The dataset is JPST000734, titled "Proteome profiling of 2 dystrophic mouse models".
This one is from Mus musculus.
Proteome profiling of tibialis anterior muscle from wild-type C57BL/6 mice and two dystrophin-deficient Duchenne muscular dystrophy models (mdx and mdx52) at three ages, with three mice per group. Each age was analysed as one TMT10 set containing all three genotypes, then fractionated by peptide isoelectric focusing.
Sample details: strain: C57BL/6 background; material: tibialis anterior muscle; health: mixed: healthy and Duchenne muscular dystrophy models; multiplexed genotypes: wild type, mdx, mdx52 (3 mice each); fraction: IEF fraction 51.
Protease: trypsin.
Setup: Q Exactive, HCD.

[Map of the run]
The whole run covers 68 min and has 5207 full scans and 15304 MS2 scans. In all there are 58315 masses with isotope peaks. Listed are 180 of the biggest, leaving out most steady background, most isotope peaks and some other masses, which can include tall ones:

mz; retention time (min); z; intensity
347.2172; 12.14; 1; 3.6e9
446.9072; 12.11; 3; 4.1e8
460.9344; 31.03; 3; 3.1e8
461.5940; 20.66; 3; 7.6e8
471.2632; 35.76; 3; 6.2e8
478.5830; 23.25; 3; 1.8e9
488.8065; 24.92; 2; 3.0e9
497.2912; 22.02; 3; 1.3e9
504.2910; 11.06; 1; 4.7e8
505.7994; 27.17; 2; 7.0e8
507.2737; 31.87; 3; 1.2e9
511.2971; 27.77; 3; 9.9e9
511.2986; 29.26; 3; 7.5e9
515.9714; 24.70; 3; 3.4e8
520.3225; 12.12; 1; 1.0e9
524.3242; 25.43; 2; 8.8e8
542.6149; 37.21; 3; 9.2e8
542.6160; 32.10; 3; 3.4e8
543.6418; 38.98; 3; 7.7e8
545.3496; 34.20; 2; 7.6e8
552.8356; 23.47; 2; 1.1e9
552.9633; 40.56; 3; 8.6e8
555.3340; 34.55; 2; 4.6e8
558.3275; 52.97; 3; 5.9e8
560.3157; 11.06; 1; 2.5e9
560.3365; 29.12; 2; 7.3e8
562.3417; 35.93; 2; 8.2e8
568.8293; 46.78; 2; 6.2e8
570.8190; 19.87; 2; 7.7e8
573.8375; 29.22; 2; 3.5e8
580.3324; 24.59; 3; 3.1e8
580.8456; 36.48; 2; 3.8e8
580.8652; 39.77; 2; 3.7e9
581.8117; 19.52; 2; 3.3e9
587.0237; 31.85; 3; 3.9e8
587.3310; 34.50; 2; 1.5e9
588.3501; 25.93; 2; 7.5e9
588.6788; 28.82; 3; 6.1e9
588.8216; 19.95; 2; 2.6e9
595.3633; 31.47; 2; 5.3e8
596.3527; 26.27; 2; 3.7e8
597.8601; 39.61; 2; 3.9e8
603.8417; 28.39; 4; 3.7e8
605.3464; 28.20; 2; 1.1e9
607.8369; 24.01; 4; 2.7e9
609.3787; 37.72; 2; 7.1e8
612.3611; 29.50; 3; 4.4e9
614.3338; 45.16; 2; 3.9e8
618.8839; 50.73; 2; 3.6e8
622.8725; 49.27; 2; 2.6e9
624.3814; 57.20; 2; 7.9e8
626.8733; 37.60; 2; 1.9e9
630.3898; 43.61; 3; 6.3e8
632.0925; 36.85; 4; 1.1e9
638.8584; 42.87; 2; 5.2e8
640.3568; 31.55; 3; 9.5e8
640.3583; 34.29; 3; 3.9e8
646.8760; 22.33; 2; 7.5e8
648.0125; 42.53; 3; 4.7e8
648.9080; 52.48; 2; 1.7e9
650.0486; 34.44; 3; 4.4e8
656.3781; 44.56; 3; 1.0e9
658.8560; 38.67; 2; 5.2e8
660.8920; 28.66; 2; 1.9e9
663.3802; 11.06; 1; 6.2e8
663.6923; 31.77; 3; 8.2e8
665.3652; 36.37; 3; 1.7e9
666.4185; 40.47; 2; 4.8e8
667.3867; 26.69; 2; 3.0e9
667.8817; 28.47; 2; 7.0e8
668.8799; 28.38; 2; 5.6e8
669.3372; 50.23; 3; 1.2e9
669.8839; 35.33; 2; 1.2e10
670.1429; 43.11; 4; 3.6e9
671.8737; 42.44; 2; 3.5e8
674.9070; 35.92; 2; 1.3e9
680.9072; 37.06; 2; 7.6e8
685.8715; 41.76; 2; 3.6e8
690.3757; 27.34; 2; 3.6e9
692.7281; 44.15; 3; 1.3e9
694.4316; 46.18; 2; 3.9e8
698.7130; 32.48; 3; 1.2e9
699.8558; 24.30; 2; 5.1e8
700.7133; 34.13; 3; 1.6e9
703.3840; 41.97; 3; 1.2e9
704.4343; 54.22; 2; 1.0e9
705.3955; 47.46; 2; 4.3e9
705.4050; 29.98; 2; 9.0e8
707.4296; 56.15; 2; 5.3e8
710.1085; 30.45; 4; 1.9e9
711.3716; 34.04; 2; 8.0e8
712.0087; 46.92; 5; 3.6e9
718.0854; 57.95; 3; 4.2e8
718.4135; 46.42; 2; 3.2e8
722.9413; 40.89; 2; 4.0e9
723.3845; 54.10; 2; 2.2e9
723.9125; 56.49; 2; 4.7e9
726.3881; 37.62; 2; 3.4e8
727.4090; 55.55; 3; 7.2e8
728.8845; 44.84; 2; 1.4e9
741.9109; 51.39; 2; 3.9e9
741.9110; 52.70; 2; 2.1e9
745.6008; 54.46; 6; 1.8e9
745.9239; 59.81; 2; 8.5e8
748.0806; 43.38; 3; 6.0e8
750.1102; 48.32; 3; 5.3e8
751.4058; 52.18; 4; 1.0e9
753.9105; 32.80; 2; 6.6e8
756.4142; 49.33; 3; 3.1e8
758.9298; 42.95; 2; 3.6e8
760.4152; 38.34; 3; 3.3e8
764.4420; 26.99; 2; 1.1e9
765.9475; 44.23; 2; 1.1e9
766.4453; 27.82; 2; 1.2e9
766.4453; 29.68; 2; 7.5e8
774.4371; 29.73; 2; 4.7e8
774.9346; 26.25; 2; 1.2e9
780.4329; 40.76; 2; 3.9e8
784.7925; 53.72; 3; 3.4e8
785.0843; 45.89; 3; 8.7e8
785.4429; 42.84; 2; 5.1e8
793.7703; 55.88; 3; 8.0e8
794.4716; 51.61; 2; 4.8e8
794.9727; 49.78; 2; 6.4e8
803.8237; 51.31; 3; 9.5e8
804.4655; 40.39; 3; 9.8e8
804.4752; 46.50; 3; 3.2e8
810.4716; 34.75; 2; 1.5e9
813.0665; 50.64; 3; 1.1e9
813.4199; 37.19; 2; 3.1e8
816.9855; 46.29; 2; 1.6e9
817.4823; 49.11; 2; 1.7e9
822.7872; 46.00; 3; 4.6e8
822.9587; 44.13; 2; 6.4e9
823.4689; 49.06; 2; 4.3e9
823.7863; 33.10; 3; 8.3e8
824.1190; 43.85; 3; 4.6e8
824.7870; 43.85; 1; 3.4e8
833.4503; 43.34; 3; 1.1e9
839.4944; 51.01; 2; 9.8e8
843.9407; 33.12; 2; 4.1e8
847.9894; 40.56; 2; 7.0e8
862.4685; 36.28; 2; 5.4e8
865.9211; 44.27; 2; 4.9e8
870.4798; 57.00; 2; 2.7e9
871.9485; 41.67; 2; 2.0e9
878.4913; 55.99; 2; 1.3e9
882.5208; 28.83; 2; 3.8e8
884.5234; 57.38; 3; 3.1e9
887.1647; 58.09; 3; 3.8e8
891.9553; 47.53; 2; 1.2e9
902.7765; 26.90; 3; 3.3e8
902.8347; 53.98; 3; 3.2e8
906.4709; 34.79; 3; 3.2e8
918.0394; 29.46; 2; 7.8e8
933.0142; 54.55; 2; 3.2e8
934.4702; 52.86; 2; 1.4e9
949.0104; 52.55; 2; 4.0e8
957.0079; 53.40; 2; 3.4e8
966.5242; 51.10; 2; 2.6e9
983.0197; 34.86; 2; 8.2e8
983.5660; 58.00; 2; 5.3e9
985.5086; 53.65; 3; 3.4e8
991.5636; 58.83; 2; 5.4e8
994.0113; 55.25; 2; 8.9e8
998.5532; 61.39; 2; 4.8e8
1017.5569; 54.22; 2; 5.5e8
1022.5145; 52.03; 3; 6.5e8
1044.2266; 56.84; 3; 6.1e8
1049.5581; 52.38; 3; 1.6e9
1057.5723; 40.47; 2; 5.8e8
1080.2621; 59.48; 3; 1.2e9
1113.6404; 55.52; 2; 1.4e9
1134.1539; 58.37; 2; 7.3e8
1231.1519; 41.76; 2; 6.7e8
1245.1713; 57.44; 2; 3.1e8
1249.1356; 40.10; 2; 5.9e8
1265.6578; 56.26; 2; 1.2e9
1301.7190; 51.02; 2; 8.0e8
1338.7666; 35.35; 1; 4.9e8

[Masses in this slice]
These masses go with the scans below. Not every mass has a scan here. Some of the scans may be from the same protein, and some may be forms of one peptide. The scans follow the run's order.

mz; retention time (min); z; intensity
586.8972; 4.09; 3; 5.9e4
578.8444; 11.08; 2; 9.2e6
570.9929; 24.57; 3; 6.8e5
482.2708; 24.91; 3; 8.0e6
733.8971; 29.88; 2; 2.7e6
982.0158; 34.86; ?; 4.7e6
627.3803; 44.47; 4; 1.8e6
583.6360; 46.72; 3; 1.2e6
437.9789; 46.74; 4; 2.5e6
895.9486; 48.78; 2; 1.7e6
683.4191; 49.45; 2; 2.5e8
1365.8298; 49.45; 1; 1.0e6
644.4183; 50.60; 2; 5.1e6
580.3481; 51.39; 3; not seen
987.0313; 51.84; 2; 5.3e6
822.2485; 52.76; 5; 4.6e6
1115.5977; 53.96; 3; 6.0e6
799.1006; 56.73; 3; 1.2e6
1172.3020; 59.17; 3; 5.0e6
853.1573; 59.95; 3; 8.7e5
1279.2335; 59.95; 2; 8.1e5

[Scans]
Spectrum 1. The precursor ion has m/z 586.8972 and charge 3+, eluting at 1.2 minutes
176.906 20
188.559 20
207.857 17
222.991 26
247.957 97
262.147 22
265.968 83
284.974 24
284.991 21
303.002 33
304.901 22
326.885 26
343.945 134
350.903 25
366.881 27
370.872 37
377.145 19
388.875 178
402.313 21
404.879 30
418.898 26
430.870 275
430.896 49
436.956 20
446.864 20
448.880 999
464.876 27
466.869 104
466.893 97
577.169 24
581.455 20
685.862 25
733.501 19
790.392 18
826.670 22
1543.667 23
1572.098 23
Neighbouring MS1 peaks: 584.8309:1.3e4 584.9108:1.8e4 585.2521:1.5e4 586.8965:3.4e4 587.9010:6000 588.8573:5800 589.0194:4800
Candidate sequences: unknown

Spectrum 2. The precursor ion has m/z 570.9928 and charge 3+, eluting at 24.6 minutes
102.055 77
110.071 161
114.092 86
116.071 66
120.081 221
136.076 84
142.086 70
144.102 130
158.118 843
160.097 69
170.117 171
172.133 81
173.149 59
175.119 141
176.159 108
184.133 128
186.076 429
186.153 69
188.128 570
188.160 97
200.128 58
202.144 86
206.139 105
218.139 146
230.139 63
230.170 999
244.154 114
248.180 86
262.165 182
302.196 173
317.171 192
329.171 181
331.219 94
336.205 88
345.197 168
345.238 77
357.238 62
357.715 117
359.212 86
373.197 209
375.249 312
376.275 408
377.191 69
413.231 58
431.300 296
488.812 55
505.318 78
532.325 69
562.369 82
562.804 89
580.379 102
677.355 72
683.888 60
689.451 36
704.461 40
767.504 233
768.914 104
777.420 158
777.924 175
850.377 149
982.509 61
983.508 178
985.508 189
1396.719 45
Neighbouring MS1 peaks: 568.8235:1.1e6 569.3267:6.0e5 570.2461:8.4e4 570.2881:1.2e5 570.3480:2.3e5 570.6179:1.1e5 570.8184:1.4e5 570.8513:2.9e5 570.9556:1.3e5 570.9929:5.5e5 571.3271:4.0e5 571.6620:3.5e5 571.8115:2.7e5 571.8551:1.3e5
Candidate sequences: {"(tmt)-DFNEDQK(tmt)K(tmt)": "90%"}
Peaks accounted for:
| m/z | ion |
|---|---|
| 376.275 | y1 +K(tmt) |
| 431.300 | y3(2+) +QK(tmt) |
| 488.812 | y4(2+) +D |
| 683.888 | y7(2+) +FNE |
| 345.197 | b1 +(tmt)-D |
| 850.377 | b5 |
| 102.055 | immonium E |
| 120.081 | immonium F |
| 230.170 | cleaved tag |

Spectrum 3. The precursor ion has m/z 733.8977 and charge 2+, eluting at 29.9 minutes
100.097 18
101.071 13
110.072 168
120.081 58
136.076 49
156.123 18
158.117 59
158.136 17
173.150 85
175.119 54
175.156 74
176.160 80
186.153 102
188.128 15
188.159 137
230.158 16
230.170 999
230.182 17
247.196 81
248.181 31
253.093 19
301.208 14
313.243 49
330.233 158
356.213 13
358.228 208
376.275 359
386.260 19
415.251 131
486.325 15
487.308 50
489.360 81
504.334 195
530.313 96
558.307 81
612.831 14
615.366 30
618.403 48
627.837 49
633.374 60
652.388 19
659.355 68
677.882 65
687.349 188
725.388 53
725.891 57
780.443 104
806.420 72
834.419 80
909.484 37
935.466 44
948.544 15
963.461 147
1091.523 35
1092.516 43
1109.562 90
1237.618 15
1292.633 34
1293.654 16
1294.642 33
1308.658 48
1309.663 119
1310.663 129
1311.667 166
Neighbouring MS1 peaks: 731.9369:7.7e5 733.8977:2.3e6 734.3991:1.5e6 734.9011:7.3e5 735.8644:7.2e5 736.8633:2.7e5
Candidate sequences: {"(tmt)-QGE(me)EFEQK(tmt)": "90%"}
Peaks accounted for:
| m/z | ion |
|---|---|
| 376.275 | y1 +K(tmt) |
| 504.334 | y2 +Q |
| 633.374 | y3 +E |
| 780.443 | y4 +F |
| 909.484 | y5 +E |
| 1109.562 | y7 +GE(me) |
| 358.228 | b1 +(tmt)-Q |
| 415.251 | b2 +G |
| 558.307 | b3 +E(me) |
| 687.349 | b4 +E |
| 834.419 | b5 +F |
| 963.461 | b6 +E |
| 1091.523 | b7 +Q |
| 486.325 | y2-H2O |
| 487.308 | y2-NH3 |
| 615.366 | y3-H2O |
| 330.233 | a1 |
| 530.313 | a3 |
| 659.355 | a4 |
| 806.420 | a5 |
| 935.466 | a6 |
| 725.388 | p-NH3(2+) |
| 101.071 | immonium Q |
| 120.081 | immonium F |
| 230.170 | cleaved tag |
| 725.891 | p-NH3(2+) M+1 |

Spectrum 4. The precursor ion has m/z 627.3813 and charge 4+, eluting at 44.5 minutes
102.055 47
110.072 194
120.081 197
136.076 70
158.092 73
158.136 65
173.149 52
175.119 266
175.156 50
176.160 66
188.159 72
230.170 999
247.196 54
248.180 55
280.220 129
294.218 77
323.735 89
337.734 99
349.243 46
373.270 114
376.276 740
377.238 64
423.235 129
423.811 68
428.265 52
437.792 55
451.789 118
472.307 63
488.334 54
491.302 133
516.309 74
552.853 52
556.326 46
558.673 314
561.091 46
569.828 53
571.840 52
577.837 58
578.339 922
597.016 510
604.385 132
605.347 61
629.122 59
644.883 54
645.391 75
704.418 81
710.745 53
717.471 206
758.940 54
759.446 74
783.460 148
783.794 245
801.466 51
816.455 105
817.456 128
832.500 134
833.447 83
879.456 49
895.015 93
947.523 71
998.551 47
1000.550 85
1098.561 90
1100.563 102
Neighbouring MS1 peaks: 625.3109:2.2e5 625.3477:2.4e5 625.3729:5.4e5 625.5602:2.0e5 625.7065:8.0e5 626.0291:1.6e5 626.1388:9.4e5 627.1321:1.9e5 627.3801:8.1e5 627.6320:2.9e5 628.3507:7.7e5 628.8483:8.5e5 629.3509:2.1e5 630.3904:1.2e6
Candidate sequences: {"(tmt)-K(tmt)SVEEGK(tmt)IDDILDK(tmt) picked at isotope +1": "99%"}
Peaks accounted for:
| m/z | ion |
|---|---|
| 376.276 | y1 +K(tmt) |
| 491.302 | y2 +D |
| 604.385 | y3 +L |
| 717.471 | y4 +I |
| 832.500 | y5 +D |
| 947.523 | y6 +D |
| 294.218 | b1(2+) +(tmt)-K(tmt) |
| 337.734 | b2(2+) +S |
| 451.789 | b4(2+) +VE |
| 516.309 | b5(2+) +E |
| 558.673 | b9(3+) |
| 895.015 | b10(2+) +D |
| 597.016 | b10(3+) |
| 710.745 | b13(3+) +ILD |
| 102.055 | immonium E |
| 230.170 | cleaved tag |

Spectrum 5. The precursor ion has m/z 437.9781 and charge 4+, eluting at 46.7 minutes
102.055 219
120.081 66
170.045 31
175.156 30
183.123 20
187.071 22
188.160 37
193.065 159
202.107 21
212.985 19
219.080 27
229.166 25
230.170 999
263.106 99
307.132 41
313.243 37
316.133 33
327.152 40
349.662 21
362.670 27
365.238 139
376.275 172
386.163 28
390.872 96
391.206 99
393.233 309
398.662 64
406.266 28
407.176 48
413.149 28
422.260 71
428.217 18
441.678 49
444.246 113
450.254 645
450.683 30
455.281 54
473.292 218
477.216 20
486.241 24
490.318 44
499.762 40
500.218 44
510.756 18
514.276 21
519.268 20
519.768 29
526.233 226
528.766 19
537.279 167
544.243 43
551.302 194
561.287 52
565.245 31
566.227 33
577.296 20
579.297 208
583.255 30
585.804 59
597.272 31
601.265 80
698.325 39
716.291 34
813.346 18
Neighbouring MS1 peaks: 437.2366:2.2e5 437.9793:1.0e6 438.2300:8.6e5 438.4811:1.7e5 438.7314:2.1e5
Candidate sequences: {"(tmt)-YGEPGEVFINK(tmt) plus a calcium ion in place of two protons (+37.947 Da), site not determined": "90%"}
Peaks accounted for:
| m/z | ion |
|---|---|
| 376.275 | y1 +K(tmt) |
| 490.318 | y2 +N |
| 537.279 | y7(2+) |
| 585.804 | y8(2+) +P |
| 393.233 | b1 +(tmt)-Y |
| 450.254 | b2 +G |
| 579.297 | b3 +E |
| 473.292 | y2-NH3 |
| 499.762 | y6-H2O(2+) |
| 528.766 | y7-NH3(2+) |
| 577.296 | y8-NH3(2+) |
| 561.287 | b3-H2O |
| 365.238 | a1 |
| 422.260 | a2 |
| 551.302 | a3 |
| 187.071 | GE internal |
| 102.055 | immonium E |
| 120.081 | immonium F |
| 230.170 | cleaved tag |

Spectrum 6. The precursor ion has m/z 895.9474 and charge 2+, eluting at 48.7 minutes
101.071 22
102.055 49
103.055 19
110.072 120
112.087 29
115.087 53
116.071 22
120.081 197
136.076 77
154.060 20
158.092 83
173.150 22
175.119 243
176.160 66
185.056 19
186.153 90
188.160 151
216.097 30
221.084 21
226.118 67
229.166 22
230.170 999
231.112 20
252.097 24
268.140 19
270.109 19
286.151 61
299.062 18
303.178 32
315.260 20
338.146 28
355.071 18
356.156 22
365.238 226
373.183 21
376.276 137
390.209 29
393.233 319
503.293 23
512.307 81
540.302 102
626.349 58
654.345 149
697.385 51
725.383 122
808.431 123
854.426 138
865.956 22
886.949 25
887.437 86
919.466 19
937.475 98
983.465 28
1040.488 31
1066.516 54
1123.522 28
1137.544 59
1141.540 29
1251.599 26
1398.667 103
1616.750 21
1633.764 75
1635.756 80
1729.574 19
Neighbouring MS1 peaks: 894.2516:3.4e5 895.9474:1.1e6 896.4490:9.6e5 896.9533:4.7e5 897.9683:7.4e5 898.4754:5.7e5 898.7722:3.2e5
Candidate sequences: {"(tmt)-YFNAEEGTFLSQR": "99%"}
Peaks accounted for:
| m/z | ion |
|---|---|
| 175.119 | y1 +R |
| 303.178 | y2 +Q |
| 390.209 | y3 +S |
| 503.293 | y4 +L |
| 808.431 | y7 +GTF |
| 937.475 | y8 +E |
| 1066.516 | y9 +E |
| 1137.544 | y10 +A |
| 1251.599 | y11 +N |
| 1398.667 | y12 +F |
| 393.233 | b1 +(tmt)-Y |
| 540.302 | b2 +F |
| 654.345 | b3 +N |
| 725.383 | b4 +A |
| 854.426 | b5 +E |
| 983.465 | b6 +E |
| 1040.488 | b7 +G |
| 1141.540 | b8 +T |
| 158.092 | y1-NH3 |
| 286.151 | y2-NH3 |
| 373.183 | y3-NH3 |
| 919.466 | y8-H2O |
| 1123.522 | b8-H2O |
| 365.238 | a1 |
| 512.307 | a2 |
| 626.349 | a3 |
| 697.385 | a4 |
| 886.949 | p-H2O(2+) |
| 887.437 | p-NH3(2+) |
| 216.097 | SQ internal |
| 101.071 | immonium Q |
| 102.055 | immonium E |
| 112.087 | immonium R-NH3 |
| 120.081 | immonium F |
| 136.076 | immonium Y |
| 230.170 | cleaved tag |

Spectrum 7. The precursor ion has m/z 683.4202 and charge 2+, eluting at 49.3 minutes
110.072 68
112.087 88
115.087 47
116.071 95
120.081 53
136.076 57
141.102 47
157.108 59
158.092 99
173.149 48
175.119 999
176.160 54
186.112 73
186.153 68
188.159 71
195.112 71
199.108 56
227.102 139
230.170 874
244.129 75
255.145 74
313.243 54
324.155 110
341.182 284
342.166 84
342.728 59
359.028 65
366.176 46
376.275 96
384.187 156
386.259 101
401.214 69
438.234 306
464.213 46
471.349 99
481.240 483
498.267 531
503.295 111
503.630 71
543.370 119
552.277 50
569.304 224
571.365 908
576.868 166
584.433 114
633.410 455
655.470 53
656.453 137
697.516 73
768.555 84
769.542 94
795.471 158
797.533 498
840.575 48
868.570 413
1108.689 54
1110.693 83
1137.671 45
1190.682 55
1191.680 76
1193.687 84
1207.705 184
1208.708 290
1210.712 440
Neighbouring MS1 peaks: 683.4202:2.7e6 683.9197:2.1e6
Candidate sequences: {"(tmt)-IK(succ)IIAPPER": "90%"}
Peaks accounted for:
| m/z | ion |
|---|---|
| 175.119 | y1 +R |
| 401.214 | y3 +PE |
| 498.267 | y4 +P |
| 569.304 | y5 +A |
| 795.471 | y7 +II |
| 571.365 | b2 +(tmt)-IK(succ) |
| 797.533 | b4 +II |
| 868.570 | b5 +A |
| 157.108 | y1-H2O |
| 158.092 | y1-NH3 |
| 384.187 | y3-NH3 |
| 481.240 | y4-NH3 |
| 552.277 | y5-NH3 |
| 503.295 | y8-H2O(2+) |
| 543.370 | a2 |
| 656.453 | a3 |
| 769.542 | a4 |
| 840.575 | a5 |
| 195.112 | PP internal |
| 199.108 | PE-CO internal |
| 227.102 | PE internal |
| 324.155 | PPE internal |
| 112.087 | immonium R-NH3 |
| 230.170 | cleaved tag |

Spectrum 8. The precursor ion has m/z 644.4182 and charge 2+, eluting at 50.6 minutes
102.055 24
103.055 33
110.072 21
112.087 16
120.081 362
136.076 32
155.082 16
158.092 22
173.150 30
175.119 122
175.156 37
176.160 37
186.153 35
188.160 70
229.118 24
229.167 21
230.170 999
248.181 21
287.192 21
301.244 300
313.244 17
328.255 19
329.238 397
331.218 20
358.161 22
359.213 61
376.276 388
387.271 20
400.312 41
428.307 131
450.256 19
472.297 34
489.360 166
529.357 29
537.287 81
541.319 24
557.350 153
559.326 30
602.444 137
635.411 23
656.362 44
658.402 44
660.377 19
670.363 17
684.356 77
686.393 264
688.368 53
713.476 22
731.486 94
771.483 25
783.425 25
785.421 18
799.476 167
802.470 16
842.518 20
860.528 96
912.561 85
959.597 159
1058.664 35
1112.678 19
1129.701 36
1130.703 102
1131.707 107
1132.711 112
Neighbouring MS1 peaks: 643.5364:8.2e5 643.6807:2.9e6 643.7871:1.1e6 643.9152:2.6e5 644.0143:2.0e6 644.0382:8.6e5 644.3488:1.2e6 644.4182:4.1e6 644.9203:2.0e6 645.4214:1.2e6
Candidate sequences: {"(tmt)-VVEELLK(tmt)": "99%"}
Peaks accounted for:
| m/z | ion |
|---|---|
| 376.276 | y1 +K(tmt) |
| 489.360 | y2 +L |
| 602.444 | y3 +L |
| 731.486 | y4 +E |
| 860.528 | y5 +E |
| 959.597 | y6 +V |
| 329.238 | b1 +(tmt)-V |
| 428.307 | b2 +V |
| 557.350 | b3 +E |
| 686.393 | b4 +E |
| 799.476 | b5 +L |
| 912.561 | b6 +L |
| 713.476 | y4-H2O |
| 842.518 | y5-H2O |
| 301.244 | a1 |
| 400.312 | a2 |
| 529.357 | a3 |
| 771.483 | a5 |
| 635.411 | p-H2O(2+) |
| 229.118 | VE internal |
| 358.161 | VEE internal |
| 102.055 | immonium E |
| 230.170 | cleaved tag |

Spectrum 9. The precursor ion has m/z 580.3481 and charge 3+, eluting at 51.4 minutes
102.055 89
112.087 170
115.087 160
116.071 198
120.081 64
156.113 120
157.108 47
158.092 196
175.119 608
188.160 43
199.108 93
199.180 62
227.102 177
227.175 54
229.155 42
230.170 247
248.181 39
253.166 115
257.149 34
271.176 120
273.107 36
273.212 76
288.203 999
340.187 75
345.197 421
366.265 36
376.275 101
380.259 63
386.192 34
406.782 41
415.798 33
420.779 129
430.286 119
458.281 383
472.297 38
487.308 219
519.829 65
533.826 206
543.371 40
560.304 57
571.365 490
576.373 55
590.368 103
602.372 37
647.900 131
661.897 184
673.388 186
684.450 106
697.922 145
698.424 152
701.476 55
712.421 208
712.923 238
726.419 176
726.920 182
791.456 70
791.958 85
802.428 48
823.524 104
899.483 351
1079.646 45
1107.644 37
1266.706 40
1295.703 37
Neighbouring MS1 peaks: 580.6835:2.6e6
Candidate sequences: {"(tmt)-DILLRPELE(me)ELR": "85%", "(tmt)-DILLRPELEE(me)LR": "5%"}
Peaks accounted for (top candidate):
| m/z | ion |
|---|---|
| 175.119 | y1 +R |
| 288.203 | y2 +L |
| 560.304 | y4 +E(me)E |
| 673.388 | y5 +L |
| 802.428 | y6 +E |
| 899.483 | y7 +P |
| 697.922 | y11(2+) |
| 345.197 | b1 +(tmt)-D |
| 458.281 | b2 +I |
| 571.365 | b3 +L |
| 684.450 | b4 +L |
| 420.779 | b5(2+) +R |
| 533.826 | b7(2+) +PE |
| 590.368 | b8(2+) +L |
| 661.897 | b9(2+) +E(me) |
| 726.419 | b10(2+) +E |
| 157.108 | y1-H2O |
| 158.092 | y1-NH3 |
| 271.176 | y2-NH3 |
| 823.524 | b5-NH3 |
| 430.286 | a2 |
| 543.371 | a3 |
| 199.108 | PE-CO internal |
| 199.180 | IL-CO internal |
| 227.102 | PE internal |
| 227.175 | IL internal |
| 229.155 | LE(me)-CO internal |
| 257.149 | LE(me) internal |
| 273.107 | E(me)E internal |
| 340.187 | PEL internal |
| 386.192 | ELE(me) internal |
| 102.055 | immonium E |
| 112.087 | immonium R-NH3 |
| 230.170 | cleaved tag |
| 698.424 | y11(2+) M+1 |
| 726.920 | b10(2+) M+1 |

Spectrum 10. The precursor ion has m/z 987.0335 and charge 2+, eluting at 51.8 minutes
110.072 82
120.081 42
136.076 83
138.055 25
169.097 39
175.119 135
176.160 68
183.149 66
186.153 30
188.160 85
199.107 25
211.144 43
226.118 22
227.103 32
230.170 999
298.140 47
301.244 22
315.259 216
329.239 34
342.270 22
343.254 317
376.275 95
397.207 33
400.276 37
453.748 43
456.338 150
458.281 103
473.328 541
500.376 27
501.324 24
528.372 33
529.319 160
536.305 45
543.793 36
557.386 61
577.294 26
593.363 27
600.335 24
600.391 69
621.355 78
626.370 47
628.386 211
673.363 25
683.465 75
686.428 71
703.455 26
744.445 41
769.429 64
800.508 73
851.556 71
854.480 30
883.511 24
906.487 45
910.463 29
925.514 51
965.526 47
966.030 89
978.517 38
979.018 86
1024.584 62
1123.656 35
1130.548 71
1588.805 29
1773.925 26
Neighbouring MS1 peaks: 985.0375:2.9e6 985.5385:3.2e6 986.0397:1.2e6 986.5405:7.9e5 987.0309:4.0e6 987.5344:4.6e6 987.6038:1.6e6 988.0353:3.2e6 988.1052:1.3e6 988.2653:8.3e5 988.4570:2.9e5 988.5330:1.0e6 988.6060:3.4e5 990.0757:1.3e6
Candidate sequences: {"(tmt)-ILTERGYSFVTTAER picked at isotope +1": "90%"}
Peaks accounted for:
| m/z | ion |
|---|---|
| 175.119 | y1 +R |
| 577.294 | y5 |
| 910.463 | y8 +SFV |
| 1130.548 | y10 +GY |
| 343.254 | b1 +(tmt)-I |
| 456.338 | b2 +L |
| 557.386 | b3 +T |
| 686.428 | b4 +E |
| 315.259 | a1 |
| 120.081 | immonium F |
| 136.076 | immonium Y |
| 230.170 | cleaved tag |

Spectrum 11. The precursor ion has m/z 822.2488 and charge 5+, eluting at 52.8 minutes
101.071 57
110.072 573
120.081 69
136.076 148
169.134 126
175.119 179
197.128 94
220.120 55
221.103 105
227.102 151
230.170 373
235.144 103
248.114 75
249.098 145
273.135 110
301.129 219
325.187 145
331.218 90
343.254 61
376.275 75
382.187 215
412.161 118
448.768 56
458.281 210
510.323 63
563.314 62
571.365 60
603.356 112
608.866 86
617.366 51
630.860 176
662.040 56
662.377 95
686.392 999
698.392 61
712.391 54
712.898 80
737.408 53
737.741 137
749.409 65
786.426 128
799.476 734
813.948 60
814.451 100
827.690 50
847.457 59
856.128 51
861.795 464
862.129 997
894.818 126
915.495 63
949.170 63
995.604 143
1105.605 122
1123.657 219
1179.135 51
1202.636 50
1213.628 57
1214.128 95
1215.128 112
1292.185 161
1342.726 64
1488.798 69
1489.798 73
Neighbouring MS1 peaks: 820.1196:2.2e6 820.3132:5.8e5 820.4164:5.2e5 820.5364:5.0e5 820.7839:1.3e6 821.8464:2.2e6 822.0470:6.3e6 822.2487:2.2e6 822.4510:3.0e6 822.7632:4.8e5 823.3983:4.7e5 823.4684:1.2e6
Candidate sequences: {"(tmt)-LDLDLPVQHYVPEFPEK(tmt)EYEGEK(tmt)VSVTTR picked at isotope +2": "99%"}
Peaks accounted for:
| m/z | ion |
|---|---|
| 175.119 | y1 +R |
| 563.314 | y5 |
| 662.377 | y6 +V |
| 510.323 | y7(2+) +K(tmt) |
| 603.356 | y9(2+) +GE |
| 749.409 | y11(2+) +YE |
| 662.040 | y13(3+) +K(tmt)E |
| 1105.605 | y15(2+) +PE |
| 737.408 | y15(3+) |
| 1179.135 | y16(2+) +F |
| 786.426 | y16(3+) |
| 1292.185 | y18(2+) +PE |
| 861.795 | y18(3+) |
| 894.818 | y19(3+) +V |
| 949.170 | y20(3+) +Y |
| 343.254 | b1 +(tmt)-L |
| 458.281 | b2 +D |
| 571.365 | b3 +L |
| 686.392 | b4 +D |
| 799.476 | b5 +L |
| 995.604 | b7 +PV |
| 1123.657 | b8 +Q |
| 630.860 | b9(2+) +H |
| 712.391 | b10(2+) +Y |
| 169.134 | PV-CO internal |
| 197.128 | PV internal |
| 227.102 | PE internal |
| 273.135 | HY-CO internal |
| 301.129 | HY internal |
| 325.187 | PVQ internal |
| 101.071 | immonium Q |
| 110.072 | immonium H |
| 120.081 | immonium F |
| 136.076 | immonium Y |
| 230.170 | cleaved tag |
| 712.898 | b10(2+) M+1 |
| 737.741 | y15(3+) M+1 |
| 862.129 | y18(3+) M+1 |

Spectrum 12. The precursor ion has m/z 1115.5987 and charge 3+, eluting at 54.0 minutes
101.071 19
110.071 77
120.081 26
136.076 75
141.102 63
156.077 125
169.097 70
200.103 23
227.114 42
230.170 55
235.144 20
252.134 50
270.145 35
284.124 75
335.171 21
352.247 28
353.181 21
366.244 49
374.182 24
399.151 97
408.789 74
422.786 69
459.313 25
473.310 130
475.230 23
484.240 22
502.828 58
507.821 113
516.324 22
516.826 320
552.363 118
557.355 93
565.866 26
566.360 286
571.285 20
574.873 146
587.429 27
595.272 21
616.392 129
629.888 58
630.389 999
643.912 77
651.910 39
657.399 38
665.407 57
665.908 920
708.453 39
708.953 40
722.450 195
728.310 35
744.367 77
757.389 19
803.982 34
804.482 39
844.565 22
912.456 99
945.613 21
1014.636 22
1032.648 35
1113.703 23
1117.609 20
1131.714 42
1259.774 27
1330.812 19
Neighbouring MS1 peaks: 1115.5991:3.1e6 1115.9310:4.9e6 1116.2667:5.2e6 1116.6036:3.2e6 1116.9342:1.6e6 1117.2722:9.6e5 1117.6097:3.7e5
Candidate sequences: {"(tmt)-K(tmt)GSITSVQAIYVPADDLTDPAPATTFAH": "99%"}
Peaks accounted for:
| m/z | ion |
|---|---|
| 156.077 | y1 +H |
| 227.114 | y2 +A |
| 374.182 | y3 +F |
| 475.230 | y4 +T |
| 744.367 | y7 +PAT |
| 912.456 | y9 +PA |
| 587.429 | b1 +(tmt)-K(tmt) |
| 366.244 | b3(2+) +GS |
| 844.565 | b4 +I |
| 422.786 | b4(2+) |
| 945.613 | b5 +T |
| 473.310 | b5(2+) |
| 1032.648 | b6 +S |
| 516.826 | b6(2+) |
| 1131.714 | b7 +V |
| 566.360 | b7(2+) |
| 1259.774 | b8 +Q |
| 630.389 | b8(2+) |
| 1330.812 | b9 +A |
| 665.908 | b9(2+) |
| 722.450 | b10(2+) +I |
| 803.982 | b11(2+) +Y |
| 1014.636 | b6-H2O |
| 507.821 | b6-H2O(2+) |
| 1113.703 | b7-H2O |
| 557.355 | b7-H2O(2+) |
| 657.399 | b9-NH3(2+) |
| 141.102 | PA-CO internal |
| 169.097 | PA internal |
| 200.103 | QA internal |
| 252.134 | PAT-H2O internal |
| 270.145 | PAT internal |
| 284.124 | PAD internal |
| 399.151 | PADD internal |
| 101.071 | immonium Q |
| 110.071 | immonium H |
| 120.081 | immonium F |
| 136.076 | immonium Y |
| 230.170 | cleaved tag |
| 804.482 | b11(2+) M+1 |

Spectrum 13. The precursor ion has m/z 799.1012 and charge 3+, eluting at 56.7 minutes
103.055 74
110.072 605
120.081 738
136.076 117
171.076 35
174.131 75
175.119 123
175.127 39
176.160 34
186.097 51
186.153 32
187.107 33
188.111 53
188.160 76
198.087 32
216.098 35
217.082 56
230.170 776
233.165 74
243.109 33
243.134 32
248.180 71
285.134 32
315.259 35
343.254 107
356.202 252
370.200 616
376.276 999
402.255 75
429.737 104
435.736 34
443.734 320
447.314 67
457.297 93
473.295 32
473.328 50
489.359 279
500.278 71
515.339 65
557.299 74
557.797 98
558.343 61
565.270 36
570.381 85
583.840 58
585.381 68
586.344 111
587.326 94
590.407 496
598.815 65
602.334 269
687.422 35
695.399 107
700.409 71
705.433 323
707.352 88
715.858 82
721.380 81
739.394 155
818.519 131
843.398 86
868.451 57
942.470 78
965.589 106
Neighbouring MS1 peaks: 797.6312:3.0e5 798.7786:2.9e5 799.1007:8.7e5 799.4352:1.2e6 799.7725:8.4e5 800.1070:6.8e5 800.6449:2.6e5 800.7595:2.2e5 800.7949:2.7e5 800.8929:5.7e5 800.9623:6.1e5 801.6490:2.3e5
Candidate sequences: {"(tmt)-LNEH(ox)FLNTTDFLDTIK(tmt)": "60%"}
Peaks accounted for:
| m/z | ion |
|---|---|
| 376.276 | y1 +K(tmt) |
| 489.359 | y2 +I |
| 590.407 | y3 +T |
| 705.433 | y4 +D |
| 818.519 | y5 +L |
| 965.589 | y6 +F |
| 343.254 | b1 +(tmt)-L |
| 457.297 | b2 +N |
| 586.344 | b3 +E |
| 739.394 | b4 +H(ox) |
| 370.200 | b4(2+) |
| 443.734 | b5(2+) +F |
| 500.278 | b6(2+) +L |
| 557.299 | b7(2+) +N |
| 715.858 | b10(2+) +TTD |
| 687.422 | y4-H2O |
| 721.380 | b4-H2O |
| 868.451 | b5-H2O |
| 598.815 | b8-H2O(2+) |
| 707.352 | b10-NH3(2+) |
| 315.259 | a1 |
| 558.343 | a3 |
| 198.087 | NT-H2O internal |
| 216.098 | NT internal |
| 217.082 | TD internal |
| 110.072 | immonium H |
| 120.081 | immonium F |
| 230.170 | cleaved tag |
| 557.797 | b7(2+) M+1 |

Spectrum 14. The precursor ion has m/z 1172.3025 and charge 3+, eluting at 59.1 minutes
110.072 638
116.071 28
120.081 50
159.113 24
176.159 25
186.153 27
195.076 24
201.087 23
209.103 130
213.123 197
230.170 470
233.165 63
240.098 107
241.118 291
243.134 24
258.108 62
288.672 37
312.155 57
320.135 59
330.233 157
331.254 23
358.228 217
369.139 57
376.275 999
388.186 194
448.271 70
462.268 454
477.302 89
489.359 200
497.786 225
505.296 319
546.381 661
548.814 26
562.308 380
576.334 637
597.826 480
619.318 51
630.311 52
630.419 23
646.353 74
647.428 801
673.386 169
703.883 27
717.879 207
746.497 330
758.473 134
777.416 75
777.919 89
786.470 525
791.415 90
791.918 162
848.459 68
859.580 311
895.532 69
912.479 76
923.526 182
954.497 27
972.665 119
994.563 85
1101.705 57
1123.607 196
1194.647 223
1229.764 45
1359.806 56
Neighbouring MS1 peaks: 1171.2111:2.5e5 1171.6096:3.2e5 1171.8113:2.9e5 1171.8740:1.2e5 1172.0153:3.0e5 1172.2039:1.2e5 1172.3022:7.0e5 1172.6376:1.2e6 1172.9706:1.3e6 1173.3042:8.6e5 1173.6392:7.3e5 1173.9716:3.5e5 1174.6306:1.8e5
Candidate sequences: {"(tmt)-QFAPIHAEAPE(me)FIEM(ox)SVEQEILVTGIK(tmt)": "90%"}
Peaks accounted for:
| m/z | ion |
|---|---|
| 376.275 | y1 +K(tmt) |
| 489.359 | y2 +I |
| 546.381 | y3 +G |
| 647.428 | y4 +T |
| 746.497 | y5 +V |
| 859.580 | y6 +L |
| 972.665 | y7 +I |
| 1101.705 | y8 +E |
| 1229.764 | y9 +Q |
| 358.228 | b1 +(tmt)-Q |
| 505.296 | b2 +F |
| 576.334 | b3 +A |
| 673.386 | b4 +P |
| 786.470 | b5 +I |
| 923.526 | b6 +H |
| 462.268 | b6(2+) |
| 994.563 | b7 +A |
| 497.786 | b7(2+) |
| 1123.607 | b8 +E |
| 562.308 | b8(2+) |
| 1194.647 | b9 +A |
| 597.826 | b9(2+) |
| 646.353 | b10(2+) +P |
| 717.879 | b11(2+) +E(me) |
| 791.415 | b12(2+) +F |
| 912.479 | b14(2+) +IE |
| 330.233 | a1 |
| 477.302 | a2 |
| 758.473 | a5 |
| 895.532 | a6 |
| 201.087 | AE internal |
| 209.103 | HA internal |
| 213.123 | PE(me)-CO internal |
| 240.098 | EQ-H2O internal |
| 241.118 | PE(me) internal |
| 243.134 | IE internal |
| 258.108 | EQ internal |
| 312.155 | APE(me) internal |
| 388.186 | PE(me)F internal |
| 619.318 | PIHAEA internal |
| 630.311 | PE(me)FIE internal |
| 110.072 | immonium H |
| 120.081 | immonium F |
| 230.170 | cleaved tag |
| 791.918 | b12(2+) M+1 |

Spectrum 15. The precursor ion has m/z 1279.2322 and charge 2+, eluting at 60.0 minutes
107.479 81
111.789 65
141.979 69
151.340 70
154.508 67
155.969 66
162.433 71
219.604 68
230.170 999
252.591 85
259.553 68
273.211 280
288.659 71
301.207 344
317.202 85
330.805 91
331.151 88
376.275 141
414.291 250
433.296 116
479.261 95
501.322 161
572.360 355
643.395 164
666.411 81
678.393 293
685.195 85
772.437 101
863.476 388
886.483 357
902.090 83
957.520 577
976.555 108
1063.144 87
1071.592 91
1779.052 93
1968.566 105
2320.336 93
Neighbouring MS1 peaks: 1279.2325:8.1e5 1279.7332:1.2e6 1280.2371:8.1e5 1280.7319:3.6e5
Candidate sequences: {"(tmt)-AISAAENAILEVAVIGQSGTGK(tmt)": "99%"}
Peaks accounted for:
| m/z | ion |
|---|---|
| 376.275 | y1 +K(tmt) |
| 433.296 | y2 +G |
| 678.393 | y5 +SGT |
| 863.476 | y7 +GQ |
| 976.555 | y8 +I |
| 301.207 | b1 +(tmt)-A |
| 414.291 | b2 +I |
| 501.322 | b3 +S |
| 572.360 | b4 +A |
| 643.395 | b5 +A |
| 772.437 | b6 +E |
| 886.483 | b7 +N |
| 957.520 | b8 +A |
| 273.211 | a1 |
| 230.170 | cleaved tag |

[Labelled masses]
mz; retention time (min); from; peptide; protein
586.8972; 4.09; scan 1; unlabelled; -
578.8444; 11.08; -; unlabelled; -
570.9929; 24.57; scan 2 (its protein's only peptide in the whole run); (tmt)-DFNEDQK(tmt)K(tmt); Setx (rests on one peptide)
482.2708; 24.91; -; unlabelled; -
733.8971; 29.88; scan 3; (tmt)-QGE(me)EFEQK(tmt); Ak1
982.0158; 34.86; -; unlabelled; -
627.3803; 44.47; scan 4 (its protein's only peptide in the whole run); (tmt)-K(tmt)SVEEGK(tmt)IDDILDK(tmt) picked at isotope +1; Syap1 (rests on one peptide)
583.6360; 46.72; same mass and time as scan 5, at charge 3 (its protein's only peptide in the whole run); (tmt)-YGEPGEVFINK(tmt) with a calcium ion in place of two protons (+37.947 Da); the site is not settled; Sfpq (rests on one peptide)
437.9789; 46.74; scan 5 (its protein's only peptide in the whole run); (tmt)-YGEPGEVFINK(tmt) with a calcium ion in place of two protons (+37.947 Da) (unlocalised); Sfpq (rests on one peptide)
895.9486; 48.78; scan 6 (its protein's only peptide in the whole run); (tmt)-YFNAEEGTFLSQR; Wdr74 (rests on one peptide)
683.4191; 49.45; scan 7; (tmt)-IK(succ)IIAPPER; Acta1 (or a close relative)
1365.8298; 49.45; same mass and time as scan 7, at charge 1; (tmt)-IK(succ)IIAPPER; Acta1 (or a close relative)
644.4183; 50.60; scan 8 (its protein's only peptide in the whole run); (tmt)-VVEELLK(tmt); Myo18b (rests on one peptide)
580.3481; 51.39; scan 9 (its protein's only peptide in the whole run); (tmt)-DILLRPELE(me)ELR (site uncertain); Cyb5r3 (rests on one peptide)
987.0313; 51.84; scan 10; (tmt)-ILTERGYSFVTTAER picked at isotope +1; Acta1 (or a close relative)
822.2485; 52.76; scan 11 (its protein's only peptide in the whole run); (tmt)-LDLDLPVQHYVPEFPEK(tmt)EYEGEK(tmt)VSVTTR picked at isotope +2; Lactb (rests on one peptide)
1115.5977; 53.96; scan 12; (tmt)-K(tmt)GSITSVQAIYVPADDLTDPAPATTFAH; Atp5f1b
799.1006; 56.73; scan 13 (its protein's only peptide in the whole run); (tmt)-LNEH(ox)FLNTTDFLDTIK(tmt) (uncertain); Idh2, if the peptide is right (rests on one peptide)
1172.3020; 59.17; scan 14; (tmt)-QFAPIHAEAPE(me)FIEM(ox)SVEQEILVTGIK(tmt); Atp5f1b
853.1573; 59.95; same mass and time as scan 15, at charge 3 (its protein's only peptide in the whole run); (tmt)-AISAAENAILEVAVIGQSGTGK(tmt); Ifi47 (rests on one peptide)
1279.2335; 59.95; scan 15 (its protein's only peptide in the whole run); (tmt)-AISAAENAILEVAVIGQSGTGK(tmt); Ifi47 (rests on one peptide)

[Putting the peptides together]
- Scans 7 and 10: 2 peptides of Actin, alpha skeletal muscle (Acta1, P68134). These scans cover residues 194-208 and 329-337 of its 377 residues. Each could also come from a close relative.
- Scans 12 and 14: 2 peptides of ATP synthase F(1) complex catalytic subunit beta, mitochondrial (Atp5f1b, P56480). These scans cover residues 162-188 and 351-378 of its 529 residues.